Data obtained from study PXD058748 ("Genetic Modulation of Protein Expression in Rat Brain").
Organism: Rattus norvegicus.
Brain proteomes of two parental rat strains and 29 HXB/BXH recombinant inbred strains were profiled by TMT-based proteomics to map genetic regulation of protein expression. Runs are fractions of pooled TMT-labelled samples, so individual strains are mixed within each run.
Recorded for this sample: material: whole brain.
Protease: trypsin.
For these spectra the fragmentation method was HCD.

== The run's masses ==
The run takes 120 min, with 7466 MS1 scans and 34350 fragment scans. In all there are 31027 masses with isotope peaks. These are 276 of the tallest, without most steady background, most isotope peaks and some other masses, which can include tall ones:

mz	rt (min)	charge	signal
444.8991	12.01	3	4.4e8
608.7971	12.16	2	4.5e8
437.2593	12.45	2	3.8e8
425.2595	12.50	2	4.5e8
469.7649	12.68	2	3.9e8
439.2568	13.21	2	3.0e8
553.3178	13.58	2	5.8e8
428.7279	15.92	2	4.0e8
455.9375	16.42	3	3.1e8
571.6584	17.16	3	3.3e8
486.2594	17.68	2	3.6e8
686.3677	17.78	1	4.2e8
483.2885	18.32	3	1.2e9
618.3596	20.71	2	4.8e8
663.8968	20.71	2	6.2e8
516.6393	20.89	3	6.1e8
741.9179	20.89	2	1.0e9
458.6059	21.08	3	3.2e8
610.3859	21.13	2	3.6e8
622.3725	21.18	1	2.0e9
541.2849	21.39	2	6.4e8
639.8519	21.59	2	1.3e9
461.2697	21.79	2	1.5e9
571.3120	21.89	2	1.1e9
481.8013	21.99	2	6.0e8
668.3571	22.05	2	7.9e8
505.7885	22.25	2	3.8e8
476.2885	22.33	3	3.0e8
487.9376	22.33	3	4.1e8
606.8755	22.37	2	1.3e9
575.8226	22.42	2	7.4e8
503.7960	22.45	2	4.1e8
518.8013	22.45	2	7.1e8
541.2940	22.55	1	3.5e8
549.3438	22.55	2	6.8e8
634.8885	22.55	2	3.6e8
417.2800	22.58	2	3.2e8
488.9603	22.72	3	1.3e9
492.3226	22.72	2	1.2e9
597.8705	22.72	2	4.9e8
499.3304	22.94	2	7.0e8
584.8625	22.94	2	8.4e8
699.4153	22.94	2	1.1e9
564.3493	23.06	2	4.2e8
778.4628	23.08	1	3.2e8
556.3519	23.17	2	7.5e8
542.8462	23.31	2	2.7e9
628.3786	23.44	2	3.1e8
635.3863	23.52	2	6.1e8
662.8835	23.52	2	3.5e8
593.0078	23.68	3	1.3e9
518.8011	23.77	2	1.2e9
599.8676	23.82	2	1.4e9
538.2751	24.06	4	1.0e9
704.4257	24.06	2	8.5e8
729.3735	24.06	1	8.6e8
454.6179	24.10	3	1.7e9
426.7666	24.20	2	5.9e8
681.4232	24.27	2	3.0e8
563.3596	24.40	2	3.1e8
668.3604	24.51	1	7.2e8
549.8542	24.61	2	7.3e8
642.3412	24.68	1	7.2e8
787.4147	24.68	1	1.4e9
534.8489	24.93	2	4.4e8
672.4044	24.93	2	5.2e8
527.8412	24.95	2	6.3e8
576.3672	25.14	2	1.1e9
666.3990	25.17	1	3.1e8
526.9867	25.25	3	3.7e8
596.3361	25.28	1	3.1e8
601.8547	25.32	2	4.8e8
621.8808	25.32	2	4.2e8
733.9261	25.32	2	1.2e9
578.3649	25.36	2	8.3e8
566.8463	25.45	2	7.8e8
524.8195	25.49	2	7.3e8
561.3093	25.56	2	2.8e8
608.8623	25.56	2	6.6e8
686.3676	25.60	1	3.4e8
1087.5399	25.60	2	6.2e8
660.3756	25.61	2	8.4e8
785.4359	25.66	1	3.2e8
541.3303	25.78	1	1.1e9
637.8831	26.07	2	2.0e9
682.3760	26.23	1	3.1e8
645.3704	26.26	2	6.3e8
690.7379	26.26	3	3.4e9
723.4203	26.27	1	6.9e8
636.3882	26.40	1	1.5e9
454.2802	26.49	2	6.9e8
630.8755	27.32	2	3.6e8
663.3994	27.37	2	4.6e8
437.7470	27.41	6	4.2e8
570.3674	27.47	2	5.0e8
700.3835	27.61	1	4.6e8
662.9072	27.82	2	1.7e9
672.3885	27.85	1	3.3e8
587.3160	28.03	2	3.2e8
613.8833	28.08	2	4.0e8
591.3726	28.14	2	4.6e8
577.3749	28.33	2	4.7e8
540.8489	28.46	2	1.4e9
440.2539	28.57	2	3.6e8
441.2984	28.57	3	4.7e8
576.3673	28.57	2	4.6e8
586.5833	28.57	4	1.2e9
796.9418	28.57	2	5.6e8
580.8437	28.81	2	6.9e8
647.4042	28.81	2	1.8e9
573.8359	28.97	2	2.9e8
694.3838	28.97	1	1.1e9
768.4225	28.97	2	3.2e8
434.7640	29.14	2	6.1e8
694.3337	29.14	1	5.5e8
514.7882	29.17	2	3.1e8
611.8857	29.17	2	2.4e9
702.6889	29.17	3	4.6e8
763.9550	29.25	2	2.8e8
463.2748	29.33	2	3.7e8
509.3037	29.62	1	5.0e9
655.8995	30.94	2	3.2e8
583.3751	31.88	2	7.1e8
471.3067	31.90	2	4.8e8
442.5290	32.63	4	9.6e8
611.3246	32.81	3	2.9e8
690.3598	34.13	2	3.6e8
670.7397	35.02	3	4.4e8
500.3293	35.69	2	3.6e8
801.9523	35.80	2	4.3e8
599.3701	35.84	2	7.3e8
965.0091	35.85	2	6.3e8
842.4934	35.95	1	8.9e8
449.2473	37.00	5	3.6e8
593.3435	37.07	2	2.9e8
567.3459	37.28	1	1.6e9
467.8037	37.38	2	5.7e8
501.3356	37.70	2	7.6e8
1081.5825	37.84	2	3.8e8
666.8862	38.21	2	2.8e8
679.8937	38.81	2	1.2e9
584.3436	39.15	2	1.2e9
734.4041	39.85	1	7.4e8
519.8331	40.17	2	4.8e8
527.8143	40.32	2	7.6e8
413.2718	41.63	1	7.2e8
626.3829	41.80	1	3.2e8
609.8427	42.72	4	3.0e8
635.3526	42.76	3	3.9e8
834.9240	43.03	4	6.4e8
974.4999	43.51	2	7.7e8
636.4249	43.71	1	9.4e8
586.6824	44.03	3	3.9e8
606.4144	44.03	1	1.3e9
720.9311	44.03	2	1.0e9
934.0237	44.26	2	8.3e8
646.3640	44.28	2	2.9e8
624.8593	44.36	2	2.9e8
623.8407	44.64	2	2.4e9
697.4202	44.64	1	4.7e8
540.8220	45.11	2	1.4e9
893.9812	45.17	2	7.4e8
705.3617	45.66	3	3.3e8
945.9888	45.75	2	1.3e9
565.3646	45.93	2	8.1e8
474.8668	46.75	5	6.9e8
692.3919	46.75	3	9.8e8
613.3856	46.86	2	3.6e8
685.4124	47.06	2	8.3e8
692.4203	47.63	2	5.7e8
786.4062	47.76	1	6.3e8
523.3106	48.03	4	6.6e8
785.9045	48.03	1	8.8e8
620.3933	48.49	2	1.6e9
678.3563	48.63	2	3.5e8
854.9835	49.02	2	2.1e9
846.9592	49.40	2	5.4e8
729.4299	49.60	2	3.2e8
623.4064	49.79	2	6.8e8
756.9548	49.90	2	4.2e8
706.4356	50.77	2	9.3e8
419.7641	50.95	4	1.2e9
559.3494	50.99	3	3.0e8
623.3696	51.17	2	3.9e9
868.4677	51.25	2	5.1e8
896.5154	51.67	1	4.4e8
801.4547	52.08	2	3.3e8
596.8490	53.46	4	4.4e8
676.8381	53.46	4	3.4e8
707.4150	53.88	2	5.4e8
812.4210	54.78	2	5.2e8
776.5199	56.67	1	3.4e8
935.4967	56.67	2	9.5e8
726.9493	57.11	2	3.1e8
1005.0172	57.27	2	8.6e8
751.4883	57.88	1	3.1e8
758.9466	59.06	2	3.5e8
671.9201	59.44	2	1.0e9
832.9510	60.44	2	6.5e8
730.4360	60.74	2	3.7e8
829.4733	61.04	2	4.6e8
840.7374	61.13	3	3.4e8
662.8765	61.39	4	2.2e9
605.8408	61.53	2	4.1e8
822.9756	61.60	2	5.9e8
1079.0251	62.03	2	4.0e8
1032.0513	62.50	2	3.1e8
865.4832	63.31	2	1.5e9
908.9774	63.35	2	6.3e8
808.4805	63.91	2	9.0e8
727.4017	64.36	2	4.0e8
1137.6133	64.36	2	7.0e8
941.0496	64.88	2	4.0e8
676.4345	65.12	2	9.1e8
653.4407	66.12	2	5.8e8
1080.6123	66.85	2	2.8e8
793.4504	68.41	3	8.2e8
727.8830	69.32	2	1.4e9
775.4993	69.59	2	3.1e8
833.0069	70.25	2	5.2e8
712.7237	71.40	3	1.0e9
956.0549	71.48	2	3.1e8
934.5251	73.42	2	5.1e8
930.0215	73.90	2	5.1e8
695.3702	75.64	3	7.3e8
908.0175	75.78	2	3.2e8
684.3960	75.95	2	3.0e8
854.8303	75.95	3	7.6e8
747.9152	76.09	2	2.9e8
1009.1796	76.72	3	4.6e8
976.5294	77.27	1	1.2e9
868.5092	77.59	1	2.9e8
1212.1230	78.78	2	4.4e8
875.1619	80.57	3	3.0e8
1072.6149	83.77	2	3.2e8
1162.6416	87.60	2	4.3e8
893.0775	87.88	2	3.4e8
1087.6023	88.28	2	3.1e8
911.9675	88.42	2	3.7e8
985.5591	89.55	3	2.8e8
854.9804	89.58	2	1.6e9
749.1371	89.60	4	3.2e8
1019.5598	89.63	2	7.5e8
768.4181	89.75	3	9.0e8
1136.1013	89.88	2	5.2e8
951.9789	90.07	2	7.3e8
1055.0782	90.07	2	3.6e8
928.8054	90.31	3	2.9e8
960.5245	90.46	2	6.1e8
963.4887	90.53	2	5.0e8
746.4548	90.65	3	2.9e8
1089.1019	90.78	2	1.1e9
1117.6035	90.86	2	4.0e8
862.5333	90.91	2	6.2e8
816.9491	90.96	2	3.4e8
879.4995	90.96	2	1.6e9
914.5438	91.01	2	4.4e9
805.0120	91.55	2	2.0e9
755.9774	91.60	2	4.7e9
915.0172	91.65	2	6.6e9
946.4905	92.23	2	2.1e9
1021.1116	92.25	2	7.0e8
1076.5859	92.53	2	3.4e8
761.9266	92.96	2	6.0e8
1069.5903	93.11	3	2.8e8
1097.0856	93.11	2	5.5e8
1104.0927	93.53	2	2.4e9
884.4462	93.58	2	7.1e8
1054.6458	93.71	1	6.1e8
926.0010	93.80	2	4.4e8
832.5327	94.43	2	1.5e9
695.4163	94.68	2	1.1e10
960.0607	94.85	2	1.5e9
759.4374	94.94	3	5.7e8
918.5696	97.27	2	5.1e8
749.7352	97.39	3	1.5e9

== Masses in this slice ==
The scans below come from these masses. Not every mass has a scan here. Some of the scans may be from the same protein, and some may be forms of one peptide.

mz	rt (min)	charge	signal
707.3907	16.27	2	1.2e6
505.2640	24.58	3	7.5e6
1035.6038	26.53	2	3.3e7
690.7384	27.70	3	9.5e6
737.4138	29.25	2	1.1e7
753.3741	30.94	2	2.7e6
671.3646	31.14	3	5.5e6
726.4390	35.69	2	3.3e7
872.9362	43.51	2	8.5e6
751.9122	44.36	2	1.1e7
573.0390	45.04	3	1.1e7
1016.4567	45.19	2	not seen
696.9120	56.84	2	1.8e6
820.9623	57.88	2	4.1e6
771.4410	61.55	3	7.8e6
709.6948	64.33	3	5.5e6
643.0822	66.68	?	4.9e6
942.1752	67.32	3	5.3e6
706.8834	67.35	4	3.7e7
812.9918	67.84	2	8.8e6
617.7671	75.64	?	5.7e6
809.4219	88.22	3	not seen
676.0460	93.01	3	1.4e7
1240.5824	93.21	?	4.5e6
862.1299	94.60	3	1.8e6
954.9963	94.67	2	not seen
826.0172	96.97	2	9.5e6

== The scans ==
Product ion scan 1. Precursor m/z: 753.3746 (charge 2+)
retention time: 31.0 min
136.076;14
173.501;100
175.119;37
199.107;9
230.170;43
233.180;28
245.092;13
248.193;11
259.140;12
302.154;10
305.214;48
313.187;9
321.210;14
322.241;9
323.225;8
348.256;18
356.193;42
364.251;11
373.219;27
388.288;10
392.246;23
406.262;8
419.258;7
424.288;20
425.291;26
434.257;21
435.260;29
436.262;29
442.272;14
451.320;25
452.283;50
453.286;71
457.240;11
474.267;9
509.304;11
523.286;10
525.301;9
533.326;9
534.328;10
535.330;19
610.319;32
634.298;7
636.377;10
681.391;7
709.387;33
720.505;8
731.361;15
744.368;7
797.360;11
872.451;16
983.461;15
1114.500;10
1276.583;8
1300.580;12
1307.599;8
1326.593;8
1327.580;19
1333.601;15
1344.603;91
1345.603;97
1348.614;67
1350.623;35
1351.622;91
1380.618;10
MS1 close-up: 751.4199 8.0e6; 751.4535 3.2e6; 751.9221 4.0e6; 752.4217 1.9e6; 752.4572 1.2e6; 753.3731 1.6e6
Assigned peaks: y1+ +R at 175.119 | y3+ +PT at 373.219 | y4+ +T at 474.267 | y5+ +C(cam) at 634.298 | y6+ +Y at 797.360 | y8+ +SV at 983.461 | y9+ +M at 1114.500 | b1+ +(tmtpro)-S at 392.246 | b2+ +M at 523.286 | b3+ +S at 610.319 | b4+ +V at 709.387 | b5+ +Y at 872.451 | y2-NH3+ at 259.140 | y3-NH3+ at 356.193 | y4-NH3+ at 457.240 | a1+ at 364.251 | a4+ at 681.391 | precursor-H2O++ at 744.368 | Y immonium at 136.076 | intact tag at 305.214
Best candidate: (tmtpro)-SMSVYC(cam)TPTR 99%
Source protein: Sarcoplasmic/endoplasmic reticulum calcium ATPase 3 (Atp2a3, P18596)

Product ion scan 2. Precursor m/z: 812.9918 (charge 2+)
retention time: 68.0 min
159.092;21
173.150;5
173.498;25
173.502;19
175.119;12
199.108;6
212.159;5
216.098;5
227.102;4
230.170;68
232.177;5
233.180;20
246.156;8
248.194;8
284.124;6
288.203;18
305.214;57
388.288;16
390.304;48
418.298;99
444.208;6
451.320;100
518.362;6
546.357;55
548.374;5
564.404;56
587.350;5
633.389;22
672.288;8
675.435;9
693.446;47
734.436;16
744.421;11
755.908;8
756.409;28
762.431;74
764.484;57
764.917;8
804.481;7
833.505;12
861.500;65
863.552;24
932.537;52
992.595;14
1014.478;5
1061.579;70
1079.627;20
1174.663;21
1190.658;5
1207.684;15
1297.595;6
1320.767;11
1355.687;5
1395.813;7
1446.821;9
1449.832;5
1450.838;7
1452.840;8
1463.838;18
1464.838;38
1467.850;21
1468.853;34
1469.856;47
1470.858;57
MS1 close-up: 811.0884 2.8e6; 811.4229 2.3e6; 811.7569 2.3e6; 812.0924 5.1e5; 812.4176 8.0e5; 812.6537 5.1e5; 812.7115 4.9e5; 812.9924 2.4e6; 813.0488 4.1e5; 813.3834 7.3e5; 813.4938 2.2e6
Assigned peaks: y1+ +K(tmtpro) at 451.320 | y2+ +L at 564.404 | y3+ +E at 693.446 | y4+ +A at 764.484 | y5+ +V at 863.552 | y6+ +E at 992.595 | y7+ +S at 1079.627 | y8+ +Q at 1207.684 | b1+ +(tmtpro)-L at 418.298 | b2+ +Q at 546.357 | b3+ +S at 633.389 | b4+ +E at 762.431 | b5+ +V at 861.500 | b6+ +A at 932.537 | b7+ +E at 1061.579 | b8+ +L at 1174.663 | y3-H2O+ at 675.435 | y8-NH3+ at 1190.658 | b4-H2O+ at 744.421 | a1+ at 390.304 | a2+ at 518.362 | a4+ at 734.436 | a5+ at 833.505 | precursor-NH3++ at 804.481 | int(QS) at 216.098 | int(QSEV) at 444.208 | intact tag at 305.214
Best candidate: (tmtpro)-LQSEVAELK(tmtpro) 99%
Source protein: IST1 homolog (Ist1, Q568Z6)

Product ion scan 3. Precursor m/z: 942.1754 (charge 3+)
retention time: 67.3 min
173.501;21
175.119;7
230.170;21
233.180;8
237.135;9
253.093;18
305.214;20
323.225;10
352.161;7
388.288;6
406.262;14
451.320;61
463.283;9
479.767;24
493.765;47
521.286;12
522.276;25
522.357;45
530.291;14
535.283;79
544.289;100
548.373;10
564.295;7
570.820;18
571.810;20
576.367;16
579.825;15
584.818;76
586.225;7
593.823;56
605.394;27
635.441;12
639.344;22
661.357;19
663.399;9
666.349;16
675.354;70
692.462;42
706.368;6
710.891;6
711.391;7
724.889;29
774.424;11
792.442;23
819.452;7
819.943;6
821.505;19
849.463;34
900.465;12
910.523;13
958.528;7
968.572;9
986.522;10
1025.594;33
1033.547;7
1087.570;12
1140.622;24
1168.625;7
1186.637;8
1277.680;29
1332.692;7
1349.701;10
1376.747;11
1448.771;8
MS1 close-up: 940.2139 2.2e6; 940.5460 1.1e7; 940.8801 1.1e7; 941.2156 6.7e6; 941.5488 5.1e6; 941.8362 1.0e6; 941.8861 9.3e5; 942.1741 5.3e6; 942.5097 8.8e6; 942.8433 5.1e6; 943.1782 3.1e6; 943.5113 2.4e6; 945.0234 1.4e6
Assigned peaks: y1+ +K(tmtpro) at 451.320 | y2+ +A at 522.357 | y3+ +L at 635.441 | y4+ +G at 692.462 | y5+ +E at 821.505 | y6+ +F at 968.572 | y7+ +G at 1025.594 | y8+ +D at 1140.622 | y8++ at 570.820 | y9+ +H at 1277.680 | y9++ at 639.344 | y10+ +V at 1376.747 | y12++ +YV at 819.943 | b1+ +(tmtpro)-T at 406.262 | b2+ +G at 463.283 | b3+ +I at 576.367 | b4+ +S at 663.399 | b5+ +E at 792.442 | b6+ +G at 849.463 | b7+ +H at 986.522 | b7++ at 493.765 | b8+ +T at 1087.570 | b8++ at 544.289 | b9+ +V at 1186.637 | b9++ at 593.823 | b10+ +Y at 1349.701 | b10++ at 675.354 | b11+ +V at 1448.771 | b11++ at 724.889 | b12++ +V at 774.424 | b14++ +HD at 900.465 | b8-H2O++ at 535.283 | b9-H2O+ at 1168.625 | b9-H2O++ at 584.818 | b10-H2O++ at 666.349 | a3+ at 548.373 | a7+ at 958.528 | int(VH) at 237.135 | int(HD) at 253.093 | int(VHD) at 352.161 | intact tag at 305.214
Best candidate: (tmtpro)-TGISEGHTVYVVHDGFEGLAK(tmtpro) 99%
Source protein: ATP-dependent 6-phosphofructokinase, liver type (Pfkl, P30835)

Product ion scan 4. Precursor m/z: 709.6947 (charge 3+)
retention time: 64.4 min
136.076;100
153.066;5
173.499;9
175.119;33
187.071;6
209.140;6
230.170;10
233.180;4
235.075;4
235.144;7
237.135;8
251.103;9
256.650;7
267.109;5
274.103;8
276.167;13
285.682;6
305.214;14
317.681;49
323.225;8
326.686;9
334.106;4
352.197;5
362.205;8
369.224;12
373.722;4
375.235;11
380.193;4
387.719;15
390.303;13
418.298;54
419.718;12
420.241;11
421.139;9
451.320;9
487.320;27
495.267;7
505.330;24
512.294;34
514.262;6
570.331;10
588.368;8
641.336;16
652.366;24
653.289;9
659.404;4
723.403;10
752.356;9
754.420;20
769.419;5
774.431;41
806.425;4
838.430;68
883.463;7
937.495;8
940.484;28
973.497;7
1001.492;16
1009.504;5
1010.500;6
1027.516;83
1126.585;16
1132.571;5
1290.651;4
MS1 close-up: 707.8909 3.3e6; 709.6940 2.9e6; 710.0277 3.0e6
Assigned peaks: y1+ +R at 175.119 | y2+ +T at 276.167 | y3+ +V at 375.235 | y4+ +H at 512.294 | y4++ at 256.650 | y5+ +E at 641.336 | y6+ +L at 754.420 | y7+ +E at 883.463 | y8+ +G at 940.484 | y9+ +S at 1027.516 | y9++ at 514.262 | y10+ +V at 1126.585 | b1+ +(tmtpro)-I at 418.298 | b2+ +S at 505.330 | b3+ +M(ox) at 652.366 | b4+ +A at 723.403 | b5+ +D at 838.430 | b6+ +Y at 1001.492 | y4-NH3+ at 495.267 | y9-H2O+ at 1009.504 | b2-H2O+ at 487.320 | b3-CH4SO+ at 588.368 | b4-CH4SO+ at 659.404 | b5-CH4SO+ at 774.431 | b6-CH4SO+ at 937.495 | a1+ at 390.303 | a6+ at 973.497 | int(AD) at 187.071 | int(HV-CO) at 209.140 | int(SM(ox)) at 235.075 | int(HV) at 237.135 | int(EH) at 267.109 | int(SGE) at 274.103 | int(M(ox)AD) at 334.106 | int(LEH) at 380.193 | int(SM(ox)AD) at 421.139 | Y immonium at 136.076 | intact tag at 305.214 | y9-H2O+ M+1 at 1010.500
Best candidate: (tmtpro)-ISM(ox)ADYVSGELEHVTR 99%
Source protein: ATP-dependent 6-phosphofructokinase, liver type (Pfkl, P30835)

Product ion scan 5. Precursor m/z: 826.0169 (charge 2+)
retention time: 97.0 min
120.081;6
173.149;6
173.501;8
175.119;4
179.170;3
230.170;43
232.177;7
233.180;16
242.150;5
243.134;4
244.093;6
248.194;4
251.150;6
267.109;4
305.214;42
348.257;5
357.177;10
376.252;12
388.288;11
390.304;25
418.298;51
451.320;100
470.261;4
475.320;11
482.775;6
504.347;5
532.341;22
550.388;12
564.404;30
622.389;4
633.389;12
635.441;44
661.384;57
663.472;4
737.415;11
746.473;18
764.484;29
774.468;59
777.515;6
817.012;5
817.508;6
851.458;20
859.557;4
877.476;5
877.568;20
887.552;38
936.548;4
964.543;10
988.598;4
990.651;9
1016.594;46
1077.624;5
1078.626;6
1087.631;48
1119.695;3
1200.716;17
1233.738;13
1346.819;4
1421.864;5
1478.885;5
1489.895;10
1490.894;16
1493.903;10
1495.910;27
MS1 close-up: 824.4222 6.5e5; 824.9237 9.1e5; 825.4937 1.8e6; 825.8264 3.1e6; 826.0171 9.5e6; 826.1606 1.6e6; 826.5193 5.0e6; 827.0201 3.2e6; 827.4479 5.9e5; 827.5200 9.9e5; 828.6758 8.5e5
Assigned peaks: y1+ +K(tmtpro) at 451.320 | y2+ +I at 564.404 | y3+ +A at 635.441 | y4+ +E at 764.484 | y5+ +L at 877.568 | y6+ +L at 990.651 | y7+ +E at 1119.695 | y8+ +N at 1233.738 | b1+ +(tmtpro)-L at 418.298 | b2+ +N at 532.341 | b3+ +E at 661.384 | b4+ +L at 774.468 | b5+ +L at 887.552 | b6+ +E at 1016.594 | b7+ +A at 1087.631 | b8+ +I at 1200.716 | y4-H2O+ at 746.473 | y5-H2O+ at 859.557 | a1+ at 390.304 | a2+ at 504.347 | a3+ at 633.389 | a6+ at 988.598 | precursor-H2O++ at 817.012 | precursor-NH3++ at 817.508 | int(EL) at 243.134 | int(NE) at 244.093 | int(NEL) at 357.177 | int(NELL) at 470.261 | intact tag at 305.214
Best candidate: (tmtpro)-LNELLEAIK(tmtpro) 99%
Source protein: Arf-GAP with SH3 domain, ANK repeat and PH domain-containing protein 1 (Asap1, Q1AAU6)

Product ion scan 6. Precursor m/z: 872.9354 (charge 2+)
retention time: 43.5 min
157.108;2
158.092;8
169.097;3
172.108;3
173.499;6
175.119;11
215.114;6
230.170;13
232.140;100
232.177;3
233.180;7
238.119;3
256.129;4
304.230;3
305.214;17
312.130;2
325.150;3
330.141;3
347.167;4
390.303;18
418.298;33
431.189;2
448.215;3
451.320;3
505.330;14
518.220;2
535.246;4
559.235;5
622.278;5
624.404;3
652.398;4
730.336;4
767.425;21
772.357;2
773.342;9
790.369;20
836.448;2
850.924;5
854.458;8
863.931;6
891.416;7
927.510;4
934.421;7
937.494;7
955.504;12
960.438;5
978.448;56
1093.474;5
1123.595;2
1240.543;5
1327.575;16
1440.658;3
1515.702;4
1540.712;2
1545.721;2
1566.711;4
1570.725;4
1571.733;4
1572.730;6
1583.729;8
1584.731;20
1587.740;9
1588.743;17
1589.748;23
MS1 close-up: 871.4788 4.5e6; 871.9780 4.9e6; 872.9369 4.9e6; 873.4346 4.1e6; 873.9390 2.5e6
Assigned peaks: y1+ +R at 175.119 | y2+ +G at 232.140 | y3+ +D at 347.167 | y4+ +T at 448.215 | y5+ +S at 535.246 | y6+ +S at 622.278 | y8+ +PA at 790.369 | y9+ +T at 891.416 | y10+ +S at 978.448 | y11+ +D at 1093.474 | y12+ +F at 1240.543 | y13+ +S at 1327.575 | b1+ +(tmtpro)-L at 418.298 | b2+ +S at 505.330 | b3+ +F at 652.398 | b4+ +D at 767.425 | b5+ +S at 854.458 | b6+ +T at 955.504 | b8+ +PA at 1123.595 | y1-H2O+ at 157.108 | y1-NH3+ at 158.092 | y2-NH3+ at 215.114 | y3-NH3+ at 330.141 | y4-NH3+ at 431.189 | y5-NH3+ at 518.220 | y8-H2O+ at 772.357 | y8-NH3+ at 773.342 | y10-H2O+ at 960.438 | b5-H2O+ at 836.448 | b6-H2O+ at 937.494 | a1+ at 390.303 | a3+ at 624.404 | a6+ at 927.510 | precursor-H2O++ at 863.931 | int(PA) at 169.097 | int(PAS-H2O) at 238.119 | int(PAS) at 256.129 | int(PASSTD) at 559.235 | intact tag at 305.214
Best candidate: (tmtpro)-LSFDSTPASSTDGR 99%
Source protein: Cdc42 effector protein 1 (Cdc42ep1, A1A5P0)

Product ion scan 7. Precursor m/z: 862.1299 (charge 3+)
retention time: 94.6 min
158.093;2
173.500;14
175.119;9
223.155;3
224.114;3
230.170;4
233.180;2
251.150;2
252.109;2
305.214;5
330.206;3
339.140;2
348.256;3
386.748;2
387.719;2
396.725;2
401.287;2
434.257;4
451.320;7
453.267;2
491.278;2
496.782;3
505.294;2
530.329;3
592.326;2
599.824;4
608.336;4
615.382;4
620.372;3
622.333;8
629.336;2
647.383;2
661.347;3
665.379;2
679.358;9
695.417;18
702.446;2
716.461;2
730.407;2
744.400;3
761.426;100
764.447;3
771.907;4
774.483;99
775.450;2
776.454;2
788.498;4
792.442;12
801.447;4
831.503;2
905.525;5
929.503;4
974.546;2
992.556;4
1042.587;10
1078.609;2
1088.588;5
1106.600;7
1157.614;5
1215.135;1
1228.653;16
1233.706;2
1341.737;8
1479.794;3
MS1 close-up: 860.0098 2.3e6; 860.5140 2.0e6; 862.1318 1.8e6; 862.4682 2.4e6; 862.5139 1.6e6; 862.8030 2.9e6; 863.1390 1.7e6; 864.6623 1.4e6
Assigned peaks: y1+ +R at 175.119 | y3+ +LL at 401.287 | y4+ +E at 530.329 | y6+ +AE at 730.407 | y7+ +A at 801.447 | y8+ +Q at 929.503 | y9+ +L at 1042.587 | y10+ +D at 1157.614 | y11+ +A at 1228.653 | y12+ +I at 1341.737 | b1+ +(tmtpro)-E at 434.257 | b2+ +A at 505.294 | b3+ +S at 592.326 | b4+ +S at 679.358 | b5+ +L at 792.442 | b6+ +L at 905.525 | b7+ +S at 992.556 | b8+ +N at 1106.600 | b9++ +H at 622.333 | b12++ +IAD at 771.907 | y1-NH3+ at 158.093 | b4-H2O+ at 661.347 | b7-H2O+ at 974.546 | b8-H2O+ at 1088.588 | a5+ at 764.447 | a8+ at 1078.609 | int(SNH) at 339.140 | intact tag at 305.214
Best candidate: (tmtpro)-EASSLLSNHIADLQAAEELLR 90%
Source protein: Basement membrane-specific heparan sulfate proteoglycan core protein (Lama1, D4A409)

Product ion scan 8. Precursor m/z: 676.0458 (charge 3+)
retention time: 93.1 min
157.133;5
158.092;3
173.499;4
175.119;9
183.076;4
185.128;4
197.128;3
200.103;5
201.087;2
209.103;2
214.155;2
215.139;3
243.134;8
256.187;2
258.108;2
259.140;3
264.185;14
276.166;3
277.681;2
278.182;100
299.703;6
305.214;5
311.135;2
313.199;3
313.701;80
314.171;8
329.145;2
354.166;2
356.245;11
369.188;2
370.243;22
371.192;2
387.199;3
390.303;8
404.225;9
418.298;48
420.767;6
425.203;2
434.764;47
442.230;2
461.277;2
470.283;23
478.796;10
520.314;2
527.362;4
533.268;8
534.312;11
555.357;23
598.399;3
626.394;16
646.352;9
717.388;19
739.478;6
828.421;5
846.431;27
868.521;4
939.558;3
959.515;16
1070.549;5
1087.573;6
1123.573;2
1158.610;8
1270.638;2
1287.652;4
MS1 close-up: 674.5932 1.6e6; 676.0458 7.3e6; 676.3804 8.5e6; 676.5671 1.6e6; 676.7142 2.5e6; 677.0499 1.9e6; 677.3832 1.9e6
Assigned peaks: y1+ +R at 175.119 | y2+ +T at 276.166 | y3+ +Q at 404.225 | y4+ +E at 533.268 | y5+ +L at 646.352 | y6+ +A at 717.388 | y7+ +E at 846.431 | y8+ +I at 959.515 | y9+ +Q at 1087.573 | y10+ +A at 1158.610 | y11+ +E at 1287.652 | b1+ +(tmtpro)-I at 418.298 | b2+ +H at 555.357 | b2++ at 278.182 | b3+ +A at 626.394 | b3++ at 313.701 | b4+ +L at 739.478 | b4++ at 370.243 | b5+ +E at 868.521 | b5++ at 434.764 | b6+ +A at 939.558 | b6++ at 470.283 | b7++ +Q at 534.312 | y1-NH3+ at 158.092 | y2-NH3+ at 259.140 | y3-NH3+ at 387.199 | y7-H2O+ at 828.421 | y9-NH3+ at 1070.549 | y11-NH3+ at 1270.638 | b6-H2O++ at 461.277 | a1+ at 390.303 | a2+ at 527.362 | a3+ at 598.399 | int(AL-CO) at 157.133 | int(EA-H2O) at 183.076 | int(AL) at 185.128 | int(AQ) at 200.103 | int(EA) at 201.087 | int(HA) at 209.103 | int(LE-CO) at 215.139 | int(LE) at 243.134 | int(EQ) at 258.108 | int(EAQ-H2O) at 311.135 | int(ALE) at 314.171 | int(EAQ) at 329.145 | int(QIE) at 371.192 | int(LEAQ) at 442.230 | intact tag at 305.214
Best candidate: (tmtpro)-IHALEAQIEALEQTR 99%
Source protein: Golgin subfamily A member 1 (Golga1, A6JEW1)

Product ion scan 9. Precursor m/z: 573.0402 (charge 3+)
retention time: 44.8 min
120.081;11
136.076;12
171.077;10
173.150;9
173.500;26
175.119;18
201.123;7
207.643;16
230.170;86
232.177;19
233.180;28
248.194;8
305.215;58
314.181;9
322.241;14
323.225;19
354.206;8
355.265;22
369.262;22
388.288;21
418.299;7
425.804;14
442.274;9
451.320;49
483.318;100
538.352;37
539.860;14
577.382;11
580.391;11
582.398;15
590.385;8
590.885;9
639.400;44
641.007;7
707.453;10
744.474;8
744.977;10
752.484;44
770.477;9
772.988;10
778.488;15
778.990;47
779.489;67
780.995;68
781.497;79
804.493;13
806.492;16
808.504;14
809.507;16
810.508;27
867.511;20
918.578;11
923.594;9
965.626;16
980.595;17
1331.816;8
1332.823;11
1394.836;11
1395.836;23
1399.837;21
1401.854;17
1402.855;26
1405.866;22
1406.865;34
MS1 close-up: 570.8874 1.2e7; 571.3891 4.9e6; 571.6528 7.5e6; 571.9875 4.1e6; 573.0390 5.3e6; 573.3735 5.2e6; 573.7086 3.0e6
Assigned peaks: y1+ +K(tmtpro) at 451.320 | y2+ +S at 538.352 | y3+ +T at 639.400 | y4+ +I at 752.484 | y5+ +D at 867.511 | y6+ +I at 980.595 | b1++ +(tmtpro)-K(tmtpro) at 369.262 | b2++ +I at 425.804 | b3+ +D at 965.626 | b3++ at 483.318 | b4++ +I at 539.860 | b5++ +T at 590.385 | intact tag at 305.215 | b5++ M+1 at 590.885
Best candidate: (tmtpro)-K(tmtpro)IDITSK(tmtpro) 99%
Source protein: Endophilin-A3 (Sh3gl3, O35180)

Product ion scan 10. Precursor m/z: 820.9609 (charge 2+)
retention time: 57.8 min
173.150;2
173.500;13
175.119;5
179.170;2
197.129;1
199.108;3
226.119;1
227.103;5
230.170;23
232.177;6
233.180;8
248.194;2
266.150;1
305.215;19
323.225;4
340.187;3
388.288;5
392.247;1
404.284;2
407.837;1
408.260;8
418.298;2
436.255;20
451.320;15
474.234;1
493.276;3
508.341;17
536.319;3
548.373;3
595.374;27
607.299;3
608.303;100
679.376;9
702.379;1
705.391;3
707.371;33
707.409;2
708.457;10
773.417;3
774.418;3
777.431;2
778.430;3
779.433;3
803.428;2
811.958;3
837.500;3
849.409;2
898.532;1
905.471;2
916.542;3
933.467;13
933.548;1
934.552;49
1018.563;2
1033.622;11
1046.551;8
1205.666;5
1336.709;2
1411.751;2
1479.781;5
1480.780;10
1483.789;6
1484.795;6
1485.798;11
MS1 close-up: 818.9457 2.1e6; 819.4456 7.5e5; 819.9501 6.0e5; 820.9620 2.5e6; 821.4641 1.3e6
Assigned peaks: y1+ +K(tmtpro) at 451.320 | y2+ +G at 508.341 | y3+ +S at 595.374 | y4+ +I at 708.457 | y5+ +E at 837.500 | y6+ +P at 934.552 | y7+ +V at 1033.622 | y9+ +GD at 1205.666 | b1+ +(tmtpro)-M at 436.255 | b2+ +G at 493.276 | b3+ +D at 608.303 | b4+ +V at 707.371 | b6+ +PE at 933.467 | b7+ +I at 1046.551 | y6-H2O+ at 916.542 | a1+ at 408.260 | a4+ at 679.376 | a6+ at 905.471 | a7+ at 1018.563 | precursor-H2O++ at 811.958 | int(VP) at 197.129 | int(PE-CO) at 199.108 | int(PE) at 227.103 | int(PEI) at 340.187 | intact tag at 305.215
Best candidate: (tmtpro)-MGDVPEISGK(tmtpro) 99%
Source protein: Upstream-binding protein 1 (Ubp1, A0A8I6GFC7)

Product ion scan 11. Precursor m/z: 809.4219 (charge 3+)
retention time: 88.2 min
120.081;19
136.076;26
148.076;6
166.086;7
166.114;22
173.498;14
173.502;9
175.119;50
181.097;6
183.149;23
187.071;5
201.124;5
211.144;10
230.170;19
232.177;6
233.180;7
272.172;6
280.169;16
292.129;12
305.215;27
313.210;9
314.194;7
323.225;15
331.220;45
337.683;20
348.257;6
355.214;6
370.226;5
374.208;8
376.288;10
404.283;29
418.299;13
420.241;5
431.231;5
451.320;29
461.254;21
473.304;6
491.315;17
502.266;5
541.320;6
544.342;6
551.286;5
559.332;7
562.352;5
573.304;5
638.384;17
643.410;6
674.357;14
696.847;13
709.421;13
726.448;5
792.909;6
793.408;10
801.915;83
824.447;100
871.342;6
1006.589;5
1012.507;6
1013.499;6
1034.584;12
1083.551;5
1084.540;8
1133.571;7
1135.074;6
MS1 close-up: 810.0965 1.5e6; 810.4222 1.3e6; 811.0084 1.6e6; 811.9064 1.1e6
Assigned peaks: y1+ +R at 175.119 | y2+ +R at 331.220 | y2++ at 166.114 | y4+ +ID at 559.332 | y4++ at 280.169 | y5+ +D at 674.357 | y5++ at 337.683 | y10++ at 551.286 | y12++ +YQ at 696.847 | y14++ +PI at 801.915 | b1+ +(tmtpro)-V at 404.283 | b2+ +S at 491.315 | b3+ +F at 638.384 | b4+ +A at 709.421 | b5+ +D at 824.447 | b7+ +PI at 1034.584 | y2-H2O+ at 313.210 | y2-NH3+ at 314.194 | y4-H2O+ at 541.320 | y9-NH3+ at 1013.499 | y10-H2O+ at 1083.551 | y10-NH3+ at 1084.540 | y14-H2O++ at 792.909 | y14-NH3++ at 793.408 | b2-H2O+ at 473.304 | a1+ at 376.288 | a7+ at 1006.589 | int(PI-CO) at 183.149 | int(AD) at 187.071 | int(PI) at 211.144 | int(YQ) at 292.129 | int(PIY) at 374.208 | int(PIYQ) at 502.266 | int(PIYQA) at 573.304 | F immonium at 120.081 | Y immonium at 136.076 | intact tag at 305.215
Best candidate: (tmtpro)-VSFADPIYQAGLADDIDRR 99%
Source protein: Telomere-associated protein RIF1 (Rif1, A0A8I6AHX2)

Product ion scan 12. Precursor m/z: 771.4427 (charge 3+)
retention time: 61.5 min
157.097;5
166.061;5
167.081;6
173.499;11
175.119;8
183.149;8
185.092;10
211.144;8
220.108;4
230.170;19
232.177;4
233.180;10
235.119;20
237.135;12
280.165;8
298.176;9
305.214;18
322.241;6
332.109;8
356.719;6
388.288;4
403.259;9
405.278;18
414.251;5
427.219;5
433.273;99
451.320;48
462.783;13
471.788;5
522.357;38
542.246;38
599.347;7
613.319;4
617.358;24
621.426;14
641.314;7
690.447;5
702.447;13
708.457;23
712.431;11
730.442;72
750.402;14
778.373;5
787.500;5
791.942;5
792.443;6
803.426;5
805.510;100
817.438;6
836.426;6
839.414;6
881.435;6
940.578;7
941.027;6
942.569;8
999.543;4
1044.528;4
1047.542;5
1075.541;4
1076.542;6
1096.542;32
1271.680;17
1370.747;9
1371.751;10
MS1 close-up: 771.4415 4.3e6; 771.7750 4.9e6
Assigned peaks: y1+ +K(tmtpro) at 451.320 | y2+ +A at 522.357 | y3+ +V at 621.426 | y4+ +S at 708.457 | y5+ +P at 805.510 | y5++ at 403.259 | y6+ +H at 942.569 | y6++ at 471.788 | y12++ at 791.942 | b1+ +(tmtpro)-Q at 433.273 | b3+ +PS at 617.358 | b4+ +L at 730.442 | b6+ +PL at 940.578 | b9+ +SED at 1271.680 | b10+ +V at 1370.747 | y4-H2O+ at 690.447 | y5-H2O+ at 787.500 | y6-H2O++ at 462.783 | b3-H2O+ at 599.347 | b4-H2O+ at 712.431 | a1+ at 405.278 | a4+ at 702.447 | int(PS-CO) at 157.097 | int(PS-H2O) at 167.081 | int(LP-CO) at 183.149 | int(PS) at 185.092 | int(LP) at 211.144 | int(HP) at 235.119 | int(VH) at 237.135 | int(PSL-H2O) at 280.165 | int(PSL) at 298.176 | int(SED) at 332.109 | int(PLSE) at 427.219 | int(PLSED) at 542.246 | int(PLSEDV) at 641.314 | intact tag at 305.214 | y12++ M+1 at 792.443 | b10+ M+1 at 1371.751
Best candidate: (tmtpro)-QPSLPLSEDVHPSVAK(tmtpro) 99%
Source protein: BAG family molecular chaperone regulator 5 (Bag5, Q5QJC9)

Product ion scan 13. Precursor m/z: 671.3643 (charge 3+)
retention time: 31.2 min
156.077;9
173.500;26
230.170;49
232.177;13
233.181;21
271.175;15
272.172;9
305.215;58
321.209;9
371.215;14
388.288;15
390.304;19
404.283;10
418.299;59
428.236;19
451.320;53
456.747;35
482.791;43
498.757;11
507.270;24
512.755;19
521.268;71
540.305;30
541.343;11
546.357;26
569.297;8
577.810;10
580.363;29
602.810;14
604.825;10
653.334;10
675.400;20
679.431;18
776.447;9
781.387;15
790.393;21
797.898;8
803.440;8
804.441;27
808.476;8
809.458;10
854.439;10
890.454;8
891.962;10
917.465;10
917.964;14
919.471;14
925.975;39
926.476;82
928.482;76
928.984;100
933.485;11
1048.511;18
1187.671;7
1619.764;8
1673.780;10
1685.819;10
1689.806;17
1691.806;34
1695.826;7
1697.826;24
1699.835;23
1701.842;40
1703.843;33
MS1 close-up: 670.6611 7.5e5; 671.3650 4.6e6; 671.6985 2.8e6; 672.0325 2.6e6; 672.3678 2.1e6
Assigned peaks: y1+ +K(tmtpro) at 451.320 | y2+ +E at 580.363 | y3+ +V at 679.431 | y4+ +E at 808.476 | y5++ +R at 482.791 | y6++ +D at 540.305 | y7++ +E at 604.825 | y10++ +QEE at 797.898 | b1+ +(tmtpro)-L at 418.299 | b2+ +Q at 546.357 | b3+ +E at 675.400 | b4+ +E at 804.441 | b5+ +E at 933.485 | b6+ +D at 1048.511 | b7++ +R at 602.810 | b10++ +EVE at 781.387 | a1+ at 390.304 | a4+ at 776.447 | intact tag at 305.215
Best candidate: (tmtpro)-LQEEEDREVEK(tmtpro) 99%
Source protein: Ras association domain-containing protein 2 (Rassf2, Q3B7D5)

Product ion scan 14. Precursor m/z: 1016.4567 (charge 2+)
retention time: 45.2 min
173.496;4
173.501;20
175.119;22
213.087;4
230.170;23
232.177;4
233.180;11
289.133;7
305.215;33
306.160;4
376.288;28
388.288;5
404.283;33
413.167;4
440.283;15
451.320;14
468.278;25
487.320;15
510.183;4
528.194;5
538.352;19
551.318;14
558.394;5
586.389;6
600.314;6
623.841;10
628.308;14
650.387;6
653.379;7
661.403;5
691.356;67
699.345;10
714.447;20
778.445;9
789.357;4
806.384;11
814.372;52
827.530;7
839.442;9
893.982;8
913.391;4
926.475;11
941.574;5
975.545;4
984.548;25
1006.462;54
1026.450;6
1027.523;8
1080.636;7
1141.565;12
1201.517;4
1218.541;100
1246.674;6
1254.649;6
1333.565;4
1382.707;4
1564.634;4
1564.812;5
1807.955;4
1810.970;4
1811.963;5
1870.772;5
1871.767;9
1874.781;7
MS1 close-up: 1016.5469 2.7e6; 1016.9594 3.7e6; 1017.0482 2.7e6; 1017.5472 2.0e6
Assigned peaks: y1+ +R at 175.119 | y2+ +M at 306.160 | y6+ at 691.356 | y7+ +D at 806.384 | y9+ +AE at 1006.462 | y11+ +PD at 1218.541 | y12+ +D at 1333.565 | y14+ +C(cam)A at 1564.634 | b1+ +(tmtpro)-Y at 468.278 | b2+ +C(cam) at 628.308 | b3+ +A at 699.345 | b4+ +D at 814.372 | b6+ +PD at 1026.450 | y2-NH3+ at 289.133 | y7-NH3+ at 789.357 | y11-NH3+ at 1201.517 | a1+ at 440.283 | a2+ at 600.314 | int(DP) at 213.087 | int(PDAE) at 413.167 | int(PDAED) at 528.194 | intact tag at 305.215
Best candidate: (tmtpro)-YC(cam)ADPDAEDASNIMR 99%
Source protein: Calcium-activated potassium channel subunit alpha-1 (Kcnma1, F1LNC7)

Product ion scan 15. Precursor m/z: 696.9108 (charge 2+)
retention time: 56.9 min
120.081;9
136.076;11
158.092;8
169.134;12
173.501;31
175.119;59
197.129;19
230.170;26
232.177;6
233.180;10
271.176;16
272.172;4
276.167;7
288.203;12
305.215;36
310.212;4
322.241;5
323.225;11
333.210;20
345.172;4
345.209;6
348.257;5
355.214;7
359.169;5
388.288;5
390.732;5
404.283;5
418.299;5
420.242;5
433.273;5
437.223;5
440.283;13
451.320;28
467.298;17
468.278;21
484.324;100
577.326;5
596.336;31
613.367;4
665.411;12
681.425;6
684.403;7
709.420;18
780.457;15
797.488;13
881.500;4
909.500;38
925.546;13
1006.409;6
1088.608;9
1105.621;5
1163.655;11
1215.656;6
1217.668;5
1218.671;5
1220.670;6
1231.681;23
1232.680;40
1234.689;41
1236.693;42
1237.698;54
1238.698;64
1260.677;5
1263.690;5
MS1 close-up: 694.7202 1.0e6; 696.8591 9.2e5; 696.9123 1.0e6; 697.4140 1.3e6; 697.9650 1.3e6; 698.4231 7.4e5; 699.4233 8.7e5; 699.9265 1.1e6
Assigned peaks: y1+ +R at 175.119 | y2+ +I at 288.203 | y4+ +PV at 484.324 | y5+ +E at 613.367 | y6+ +A at 684.403 | y7+ +L at 797.488 | y8+ +Q at 925.546 | b1+ +(tmtpro)-Y at 468.278 | b2+ +Q at 596.336 | b3+ +L at 709.420 | b4+ +A at 780.457 | b5+ +E at 909.500 | b7+ +PV at 1105.621 | y1-NH3+ at 158.092 | y2-NH3+ at 271.176 | y4-NH3+ at 467.298 | y7-NH3++ at 390.732 | a1+ at 440.283 | a3+ at 681.425 | a5+ at 881.500 | int(PV-CO) at 169.134 | int(PV) at 197.129 | int(PVI) at 310.212 | Y immonium at 136.076 | intact tag at 305.215
Best candidate: (tmtpro)-YQLAEPVIR 99%
Source protein: Ankyrin 3 (Ank3, A0ABK0M8U1)

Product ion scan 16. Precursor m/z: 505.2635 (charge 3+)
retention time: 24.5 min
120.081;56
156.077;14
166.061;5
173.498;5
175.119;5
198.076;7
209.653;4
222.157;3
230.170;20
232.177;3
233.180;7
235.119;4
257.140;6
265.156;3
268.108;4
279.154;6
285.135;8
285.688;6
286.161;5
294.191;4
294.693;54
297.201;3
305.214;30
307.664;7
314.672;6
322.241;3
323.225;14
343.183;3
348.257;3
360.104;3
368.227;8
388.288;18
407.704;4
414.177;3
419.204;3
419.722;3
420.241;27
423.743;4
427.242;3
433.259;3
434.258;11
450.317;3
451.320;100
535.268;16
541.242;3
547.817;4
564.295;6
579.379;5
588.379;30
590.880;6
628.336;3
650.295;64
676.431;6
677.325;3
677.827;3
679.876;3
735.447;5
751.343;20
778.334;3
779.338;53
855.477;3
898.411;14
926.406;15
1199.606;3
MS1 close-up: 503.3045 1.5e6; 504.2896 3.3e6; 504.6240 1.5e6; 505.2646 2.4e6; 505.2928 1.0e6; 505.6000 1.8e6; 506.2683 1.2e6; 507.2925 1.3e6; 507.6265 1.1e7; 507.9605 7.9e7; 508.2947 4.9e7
Assigned peaks: y1+ +K(tmtpro) at 451.320 | y2+ +H at 588.379 | y2++ at 294.693 | y3+ +F at 735.447 | y3++ at 368.227 | b1+ +(tmtpro)-D at 420.241 | b2+ +D at 535.268 | b3+ +D at 650.295 | b4+ +E at 779.338 | b5+ +F at 926.406 | y4-H2O++ at 423.743 | a4+ at 751.343 | a5+ at 898.411 | int(FH-CO) at 257.140 | int(FH) at 285.135 | int(DDE) at 360.104 | int(EFH) at 414.177 | F immonium at 120.081 | intact tag at 305.214
Best candidate: (tmtpro)-DDDEFHK(tmtpro) 99%
Source protein: Sodium channel protein type 1 subunit alpha (Scn1a, P04774)

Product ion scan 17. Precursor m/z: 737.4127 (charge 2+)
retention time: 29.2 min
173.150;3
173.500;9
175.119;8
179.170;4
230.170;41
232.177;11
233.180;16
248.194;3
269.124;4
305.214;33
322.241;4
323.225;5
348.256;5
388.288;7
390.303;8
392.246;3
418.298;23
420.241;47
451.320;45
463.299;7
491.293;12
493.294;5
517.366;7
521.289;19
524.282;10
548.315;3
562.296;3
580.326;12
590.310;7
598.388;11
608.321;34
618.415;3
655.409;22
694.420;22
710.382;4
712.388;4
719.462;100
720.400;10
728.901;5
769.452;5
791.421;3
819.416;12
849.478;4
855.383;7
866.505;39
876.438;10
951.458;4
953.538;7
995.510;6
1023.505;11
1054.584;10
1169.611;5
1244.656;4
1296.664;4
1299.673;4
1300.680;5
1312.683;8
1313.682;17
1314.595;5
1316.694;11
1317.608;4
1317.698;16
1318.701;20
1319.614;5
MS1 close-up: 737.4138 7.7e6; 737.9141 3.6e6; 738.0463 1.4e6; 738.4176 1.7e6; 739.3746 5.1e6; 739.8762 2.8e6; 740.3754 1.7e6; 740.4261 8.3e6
Assigned peaks: y1+ +K(tmtpro) at 451.320 | y2+ +F at 598.388 | y3+ +G at 655.409 | y4+ +N at 769.452 | y5+ +P at 866.505 | y6+ +S at 953.538 | y7+ +T at 1054.584 | b1+ +(tmtpro)-D at 420.241 | b2+ +T at 521.289 | b3+ +S at 608.321 | b5+ +PN at 819.416 | b6+ +G at 876.438 | b7+ +F at 1023.505 | y5-NH3+ at 849.478 | b3-H2O+ at 590.310 | a1+ at 392.246 | a2+ at 493.294 | a3+ at 580.326 | a5+ at 791.421 | a7+ at 995.510 | precursor-NH3++ at 728.901 | int(PNG) at 269.124 | intact tag at 305.214
Best candidate: (tmtpro)-DTSPNGFK(tmtpro) 99%
Source protein: Neuroendocrine convertase 1 (Pcsk1, P28840)

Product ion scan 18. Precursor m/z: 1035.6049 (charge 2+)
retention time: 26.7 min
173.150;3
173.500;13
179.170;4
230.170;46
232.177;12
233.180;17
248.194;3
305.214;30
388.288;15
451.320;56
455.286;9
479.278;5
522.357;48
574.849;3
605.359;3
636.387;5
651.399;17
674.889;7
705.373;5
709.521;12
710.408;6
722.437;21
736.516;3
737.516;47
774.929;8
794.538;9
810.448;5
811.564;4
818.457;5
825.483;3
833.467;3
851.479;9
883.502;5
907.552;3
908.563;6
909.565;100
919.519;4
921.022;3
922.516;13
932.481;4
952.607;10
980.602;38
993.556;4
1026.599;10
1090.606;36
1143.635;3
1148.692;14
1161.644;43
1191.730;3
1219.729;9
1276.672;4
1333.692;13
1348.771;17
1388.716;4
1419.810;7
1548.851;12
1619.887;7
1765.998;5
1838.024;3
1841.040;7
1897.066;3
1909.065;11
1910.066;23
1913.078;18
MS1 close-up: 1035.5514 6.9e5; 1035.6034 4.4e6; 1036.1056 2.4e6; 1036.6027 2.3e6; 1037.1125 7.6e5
Assigned peaks: y1+ +K(tmtpro) at 451.320 | y2+ +A at 522.357 | y3+ +E at 651.399 | y4+ +A at 722.437 | y5+ +E at 851.479 | y6+ +A at 922.516 | y7+ +A at 993.556 | y8+ +P at 1090.606 | y9+ +A at 1161.644 | y10+ +D at 1276.672 | y11+ +G at 1333.692 | b1+ +(tmtpro)-K(tmtpro) at 737.516 | b2+ +G at 794.538 | b3+ +D at 909.565 | b4+ +A at 980.602 | b6+ +PA at 1148.692 | b6++ at 574.849 | b7+ +A at 1219.729 | b8+ +E at 1348.771 | b8++ at 674.889 | b9+ +A at 1419.810 | b9++ at 710.408 | b10+ +E at 1548.851 | b10++ at 774.929 | b11+ +A at 1619.887 | b11++ at 810.448 | y5-H2O+ at 833.467 | y9-H2O+ at 1143.635 | a1+ at 709.521 | a4+ at 952.607 | a7+ at 1191.730 | precursor-H2O++ at 1026.599 | intact tag at 305.214
Best candidate: (tmtpro)-K(tmtpro)GDAPAAEAEAK(tmtpro) 99%
Source protein: Neuromodulin (Gap43, P07936)

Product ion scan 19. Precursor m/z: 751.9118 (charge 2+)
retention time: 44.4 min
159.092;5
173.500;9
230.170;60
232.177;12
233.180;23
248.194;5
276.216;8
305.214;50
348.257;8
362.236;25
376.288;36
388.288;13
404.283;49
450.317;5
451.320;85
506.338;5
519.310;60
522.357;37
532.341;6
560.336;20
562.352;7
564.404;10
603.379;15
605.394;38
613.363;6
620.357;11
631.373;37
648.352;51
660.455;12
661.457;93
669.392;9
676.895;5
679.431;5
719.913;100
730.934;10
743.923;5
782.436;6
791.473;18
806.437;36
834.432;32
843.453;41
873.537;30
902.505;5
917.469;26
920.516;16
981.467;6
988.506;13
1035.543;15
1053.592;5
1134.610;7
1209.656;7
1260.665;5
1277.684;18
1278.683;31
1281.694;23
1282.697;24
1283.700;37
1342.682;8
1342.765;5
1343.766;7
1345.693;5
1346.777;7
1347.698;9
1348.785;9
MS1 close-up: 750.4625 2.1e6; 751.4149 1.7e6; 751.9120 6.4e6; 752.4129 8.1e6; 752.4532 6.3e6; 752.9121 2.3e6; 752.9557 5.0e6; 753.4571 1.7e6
Assigned peaks: y1+ +K(tmtpro) at 451.320 | y2+ +A at 522.357 | y3+ +M(ox) at 669.392 | b1+ +(tmtpro)-V at 404.283 | b2+ +D at 519.310 | b3+ +E at 648.352 | b4+ +W at 834.432 | b5+ +M(ox) at 981.467 | y3-CH4SO+ at 605.394 | y4-CH4SO+ at 791.473 | y5-CH4SO+ at 920.516 | y6-CH4SO+ at 1035.543 | b5-CH4SO+ at 917.469 | b6-CH4SO+ at 988.506 | a1+ at 376.288 | a3+ at 620.357 | a4+ at 806.437 | precursor-CH4SO++ at 719.913 | W immonium at 159.092 | intact tag at 305.214
Best candidate: (tmtpro)-VDEWM(ox)AK(tmtpro) 99%
Source protein: ERI1 exoribonuclease family member 3 (Eri3, M0R8C5)

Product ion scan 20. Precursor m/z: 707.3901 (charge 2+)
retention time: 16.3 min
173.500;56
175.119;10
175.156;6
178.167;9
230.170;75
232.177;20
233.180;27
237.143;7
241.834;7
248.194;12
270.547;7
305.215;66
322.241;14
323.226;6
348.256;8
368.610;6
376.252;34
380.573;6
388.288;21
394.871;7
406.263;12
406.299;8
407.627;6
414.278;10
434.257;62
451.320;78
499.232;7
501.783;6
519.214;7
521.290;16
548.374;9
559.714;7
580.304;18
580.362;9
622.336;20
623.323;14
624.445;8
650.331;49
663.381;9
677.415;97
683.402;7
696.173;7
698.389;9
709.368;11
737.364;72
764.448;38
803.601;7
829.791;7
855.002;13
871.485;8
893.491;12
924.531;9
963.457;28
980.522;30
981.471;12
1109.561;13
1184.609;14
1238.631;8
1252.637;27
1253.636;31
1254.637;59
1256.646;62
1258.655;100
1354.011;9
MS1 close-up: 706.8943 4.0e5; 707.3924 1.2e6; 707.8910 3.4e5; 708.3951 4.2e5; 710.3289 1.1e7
Assigned peaks: y1+ +K(tmtpro) at 451.320 | y2+ +E at 580.362 | y3+ +P at 677.415 | y4+ +S at 764.448 | y5+ +E at 893.491 | y6+ +S at 980.522 | b1+ +(tmtpro)-E at 434.257 | b2+ +S at 521.290 | b3+ +E at 650.331 | b4+ +S at 737.364 | b6+ +PE at 963.457 | a1+ at 406.263 | a3+ at 622.336 | a4+ at 709.368 | precursor-H2O++ at 698.389 | intact tag at 305.215
Best candidate: (tmtpro)-ESESPEK(tmtpro) 99%
Source protein: DnaJ homolog subfamily C member 12 (Dnajc12, Q925T0)

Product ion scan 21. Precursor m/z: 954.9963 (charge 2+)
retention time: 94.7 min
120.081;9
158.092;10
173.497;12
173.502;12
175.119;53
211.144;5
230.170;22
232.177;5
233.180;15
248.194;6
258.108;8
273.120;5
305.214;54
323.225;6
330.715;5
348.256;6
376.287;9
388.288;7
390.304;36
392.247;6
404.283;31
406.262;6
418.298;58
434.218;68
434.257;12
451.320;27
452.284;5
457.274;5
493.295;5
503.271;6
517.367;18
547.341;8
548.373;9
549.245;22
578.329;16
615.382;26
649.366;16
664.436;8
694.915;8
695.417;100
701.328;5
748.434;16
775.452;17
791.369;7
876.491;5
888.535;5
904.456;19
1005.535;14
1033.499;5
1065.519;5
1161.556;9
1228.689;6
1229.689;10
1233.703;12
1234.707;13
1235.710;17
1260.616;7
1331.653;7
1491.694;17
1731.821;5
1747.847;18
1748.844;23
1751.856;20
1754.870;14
Assigned peaks: y1+ +R at 175.119 | y3+ +C(cam)V at 434.218 | y4+ +D at 549.245 | y6+ +IE at 791.369 | y7+ +I at 904.456 | y8+ +E at 1033.499 | y9+ +Q at 1161.556 | y10+ +V at 1260.616 | y11+ +A at 1331.653 | y12+ +C(cam) at 1491.694 | b1+ +(tmtpro)-I at 418.298 | b2+ +C(cam) at 578.329 | b3+ +A at 649.366 | b4+ +V at 748.434 | b5+ +Q at 876.491 | b6+ +E at 1005.535 | y1-NH3+ at 158.092 | a1+ at 390.304 | intact tag at 305.214
Best candidate: (tmtpro)-IC(cam)AVQEIIEDC(cam)VR 99%
Source protein: BAG family molecular chaperone regulator 5 (Bag5, Q5QJC9)

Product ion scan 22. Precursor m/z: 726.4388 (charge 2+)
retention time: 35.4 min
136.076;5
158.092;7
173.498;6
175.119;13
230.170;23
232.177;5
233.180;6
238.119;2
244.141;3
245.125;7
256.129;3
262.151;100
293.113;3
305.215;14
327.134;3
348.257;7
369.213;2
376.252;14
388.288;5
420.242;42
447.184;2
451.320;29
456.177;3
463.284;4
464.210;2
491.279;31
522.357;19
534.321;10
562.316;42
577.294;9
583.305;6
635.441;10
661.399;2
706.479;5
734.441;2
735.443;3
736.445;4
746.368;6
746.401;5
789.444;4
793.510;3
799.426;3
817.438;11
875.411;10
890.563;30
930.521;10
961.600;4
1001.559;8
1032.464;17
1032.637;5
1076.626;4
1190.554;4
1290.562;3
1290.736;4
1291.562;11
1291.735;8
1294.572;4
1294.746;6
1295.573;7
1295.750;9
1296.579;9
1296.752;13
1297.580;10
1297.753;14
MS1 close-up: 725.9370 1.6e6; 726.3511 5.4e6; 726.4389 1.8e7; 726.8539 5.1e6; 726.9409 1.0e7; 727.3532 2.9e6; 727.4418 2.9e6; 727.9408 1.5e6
Assigned peaks: y1+ +K(tmtpro) at 451.320 | y2+ +A at 522.357 | y3+ +L at 635.441 | y4+ +A at 706.479 | y5+ +S at 793.510 | y6+ +P at 890.563 | y7+ +A at 961.600 | y8+ +A at 1032.637 | b1+ +(tmtpro)-D at 420.242 | b2+ +A at 491.279 | b3+ +A at 562.316 | b5+ +PS at 746.401 | b6+ +A at 817.438 | b7+ +L at 930.521 | b8+ +A at 1001.559 | b6-H2O+ at 799.426 | a2+ at 463.284 | a3+ at 534.321 | a6+ at 789.444 | int(APS-H2O) at 238.119 | int(APS) at 256.129 | int(PSAL) at 369.213 | intact tag at 305.215
Best candidate: (tmtpro)-DAAPSALAK(tmtpro) 99%
Source protein: Copine-6 (Cpne6, A6KH05)

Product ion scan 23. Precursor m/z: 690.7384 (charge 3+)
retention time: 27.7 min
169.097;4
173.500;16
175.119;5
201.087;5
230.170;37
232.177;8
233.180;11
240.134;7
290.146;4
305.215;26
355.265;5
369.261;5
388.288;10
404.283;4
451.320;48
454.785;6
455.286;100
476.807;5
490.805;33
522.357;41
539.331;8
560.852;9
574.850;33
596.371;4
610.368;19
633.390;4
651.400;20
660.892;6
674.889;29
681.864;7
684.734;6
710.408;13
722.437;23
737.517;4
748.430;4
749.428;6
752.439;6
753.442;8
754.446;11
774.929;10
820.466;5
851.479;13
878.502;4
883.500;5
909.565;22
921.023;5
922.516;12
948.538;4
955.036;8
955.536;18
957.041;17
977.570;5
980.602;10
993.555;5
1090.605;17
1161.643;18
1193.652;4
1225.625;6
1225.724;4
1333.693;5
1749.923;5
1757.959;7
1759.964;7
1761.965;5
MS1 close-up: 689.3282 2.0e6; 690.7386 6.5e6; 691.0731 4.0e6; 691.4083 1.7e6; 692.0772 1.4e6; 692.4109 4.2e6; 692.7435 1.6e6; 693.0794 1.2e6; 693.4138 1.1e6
Same neutral mass as scan 18, in a different charge state. Shared peaks include that scan's y3+, y4+, y5+, y6+, y7+, y8+, y9+ and y11+.
Assigned peaks: y1+ +K(tmtpro) at 451.320 | y2+ +A at 522.357 | y3+ +E at 651.400 | y4+ +A at 722.437 | y5+ +E at 851.479 | y6+ +A at 922.516 | y7+ +A at 993.555 | y8+ +P at 1090.605 | y9+ +A at 1161.643 | y11+ +GD at 1333.693 | b1+ +(tmtpro)-K(tmtpro) at 737.517 | b1++ at 369.261 | b3+ +GD at 909.565 | b3++ at 455.286 | b4+ +A at 980.602 | b4++ at 490.805 | b5++ +P at 539.331 | b6++ +A at 574.850 | b7++ +A at 610.368 | b8++ +E at 674.889 | b9++ +A at 710.408 | b10++ +E at 774.929 | y3-H2O+ at 633.390 | precursor-H2O+++ at 684.734 | int(AP) at 169.097 | int(AE) at 201.087 | int(APA) at 240.134 | intact tag at 305.215
Best candidate: (tmtpro)-K(tmtpro)GDAPAAEAEAK(tmtpro) 99%
Source protein: Neuromodulin (Gap43, P07936)

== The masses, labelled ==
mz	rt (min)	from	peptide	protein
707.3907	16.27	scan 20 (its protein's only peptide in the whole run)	(tmtpro)-ESESPEK(tmtpro)	Dnajc12 (rests on one peptide)
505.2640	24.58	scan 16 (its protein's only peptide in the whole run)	(tmtpro)-DDDEFHK(tmtpro)	Scn1a (rests on one peptide)
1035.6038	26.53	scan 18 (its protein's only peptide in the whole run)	(tmtpro)-K(tmtpro)GDAPAAEAEAK(tmtpro)	Gap43 (rests on one peptide)
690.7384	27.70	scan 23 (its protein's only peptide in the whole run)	(tmtpro)-K(tmtpro)GDAPAAEAEAK(tmtpro)	Gap43 (rests on one peptide)
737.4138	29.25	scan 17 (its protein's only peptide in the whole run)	(tmtpro)-DTSPNGFK(tmtpro)	Pcsk1 (rests on one peptide)
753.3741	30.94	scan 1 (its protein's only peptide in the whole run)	(tmtpro)-SMSVYC(cam)TPTR	Atp2a3 (rests on one peptide)
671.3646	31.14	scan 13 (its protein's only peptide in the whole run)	(tmtpro)-LQEEEDREVEK(tmtpro)	Rassf2 (rests on one peptide)
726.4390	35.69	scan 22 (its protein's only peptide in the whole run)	(tmtpro)-DAAPSALAK(tmtpro)	Cpne6 (rests on one peptide)
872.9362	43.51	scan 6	(tmtpro)-LSFDSTPASSTDGR	Cdc42ep1
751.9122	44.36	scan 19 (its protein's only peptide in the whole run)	(tmtpro)-VDEWM(ox)AK(tmtpro)	Eri3 (rests on one peptide)
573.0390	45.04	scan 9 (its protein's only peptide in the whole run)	(tmtpro)-K(tmtpro)IDITSK(tmtpro)	Sh3gl3 (rests on one peptide)
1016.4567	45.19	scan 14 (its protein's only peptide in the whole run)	(tmtpro)-YC(cam)ADPDAEDASNIMR	Kcnma1 (rests on one peptide)
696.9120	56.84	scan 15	(tmtpro)-YQLAEPVIR	Ank3
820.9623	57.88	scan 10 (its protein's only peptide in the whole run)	(tmtpro)-MGDVPEISGK(tmtpro)	Ubp1 (rests on one peptide)
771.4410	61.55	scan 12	(tmtpro)-QPSLPLSEDVHPSVAK(tmtpro)	Bag5
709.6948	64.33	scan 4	(tmtpro)-ISM(ox)ADYVSGELEHVTR	Pfkl
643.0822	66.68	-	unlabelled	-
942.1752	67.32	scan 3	(tmtpro)-TGISEGHTVYVVHDGFEGLAK(tmtpro)	Pfkl
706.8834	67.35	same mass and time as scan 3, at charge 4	(tmtpro)-TGISEGHTVYVVHDGFEGLAK(tmtpro)	Pfkl
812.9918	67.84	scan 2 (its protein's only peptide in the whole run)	(tmtpro)-LQSEVAELK(tmtpro)	Ist1 (rests on one peptide)
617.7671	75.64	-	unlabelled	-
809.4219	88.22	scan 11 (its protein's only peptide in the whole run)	(tmtpro)-VSFADPIYQAGLADDIDRR	Rif1 (rests on one peptide)
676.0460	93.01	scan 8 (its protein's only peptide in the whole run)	(tmtpro)-IHALEAQIEALEQTR	Golga1 (rests on one peptide)
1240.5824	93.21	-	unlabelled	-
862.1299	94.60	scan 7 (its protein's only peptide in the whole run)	(tmtpro)-EASSLLSNHIADLQAAEELLR	Lama1 (rests on one peptide)
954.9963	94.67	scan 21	(tmtpro)-IC(cam)AVQEIIEDC(cam)VR	Bag5
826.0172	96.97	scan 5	(tmtpro)-LNELLEAIK(tmtpro)	Asap1

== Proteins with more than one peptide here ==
- Scans 3 and 4: 2 peptides of ATP-dependent 6-phosphofructokinase, liver type (Pfkl, P30835). These scans cover residues 424-444 and 756-771 of its 780 residues.
- Scans 12 and 21: 2 peptides of BAG family molecular chaperone regulator 5 (Bag5, Q5QJC9). These scans cover residues 156-168 and 170-185 of its 447 residues.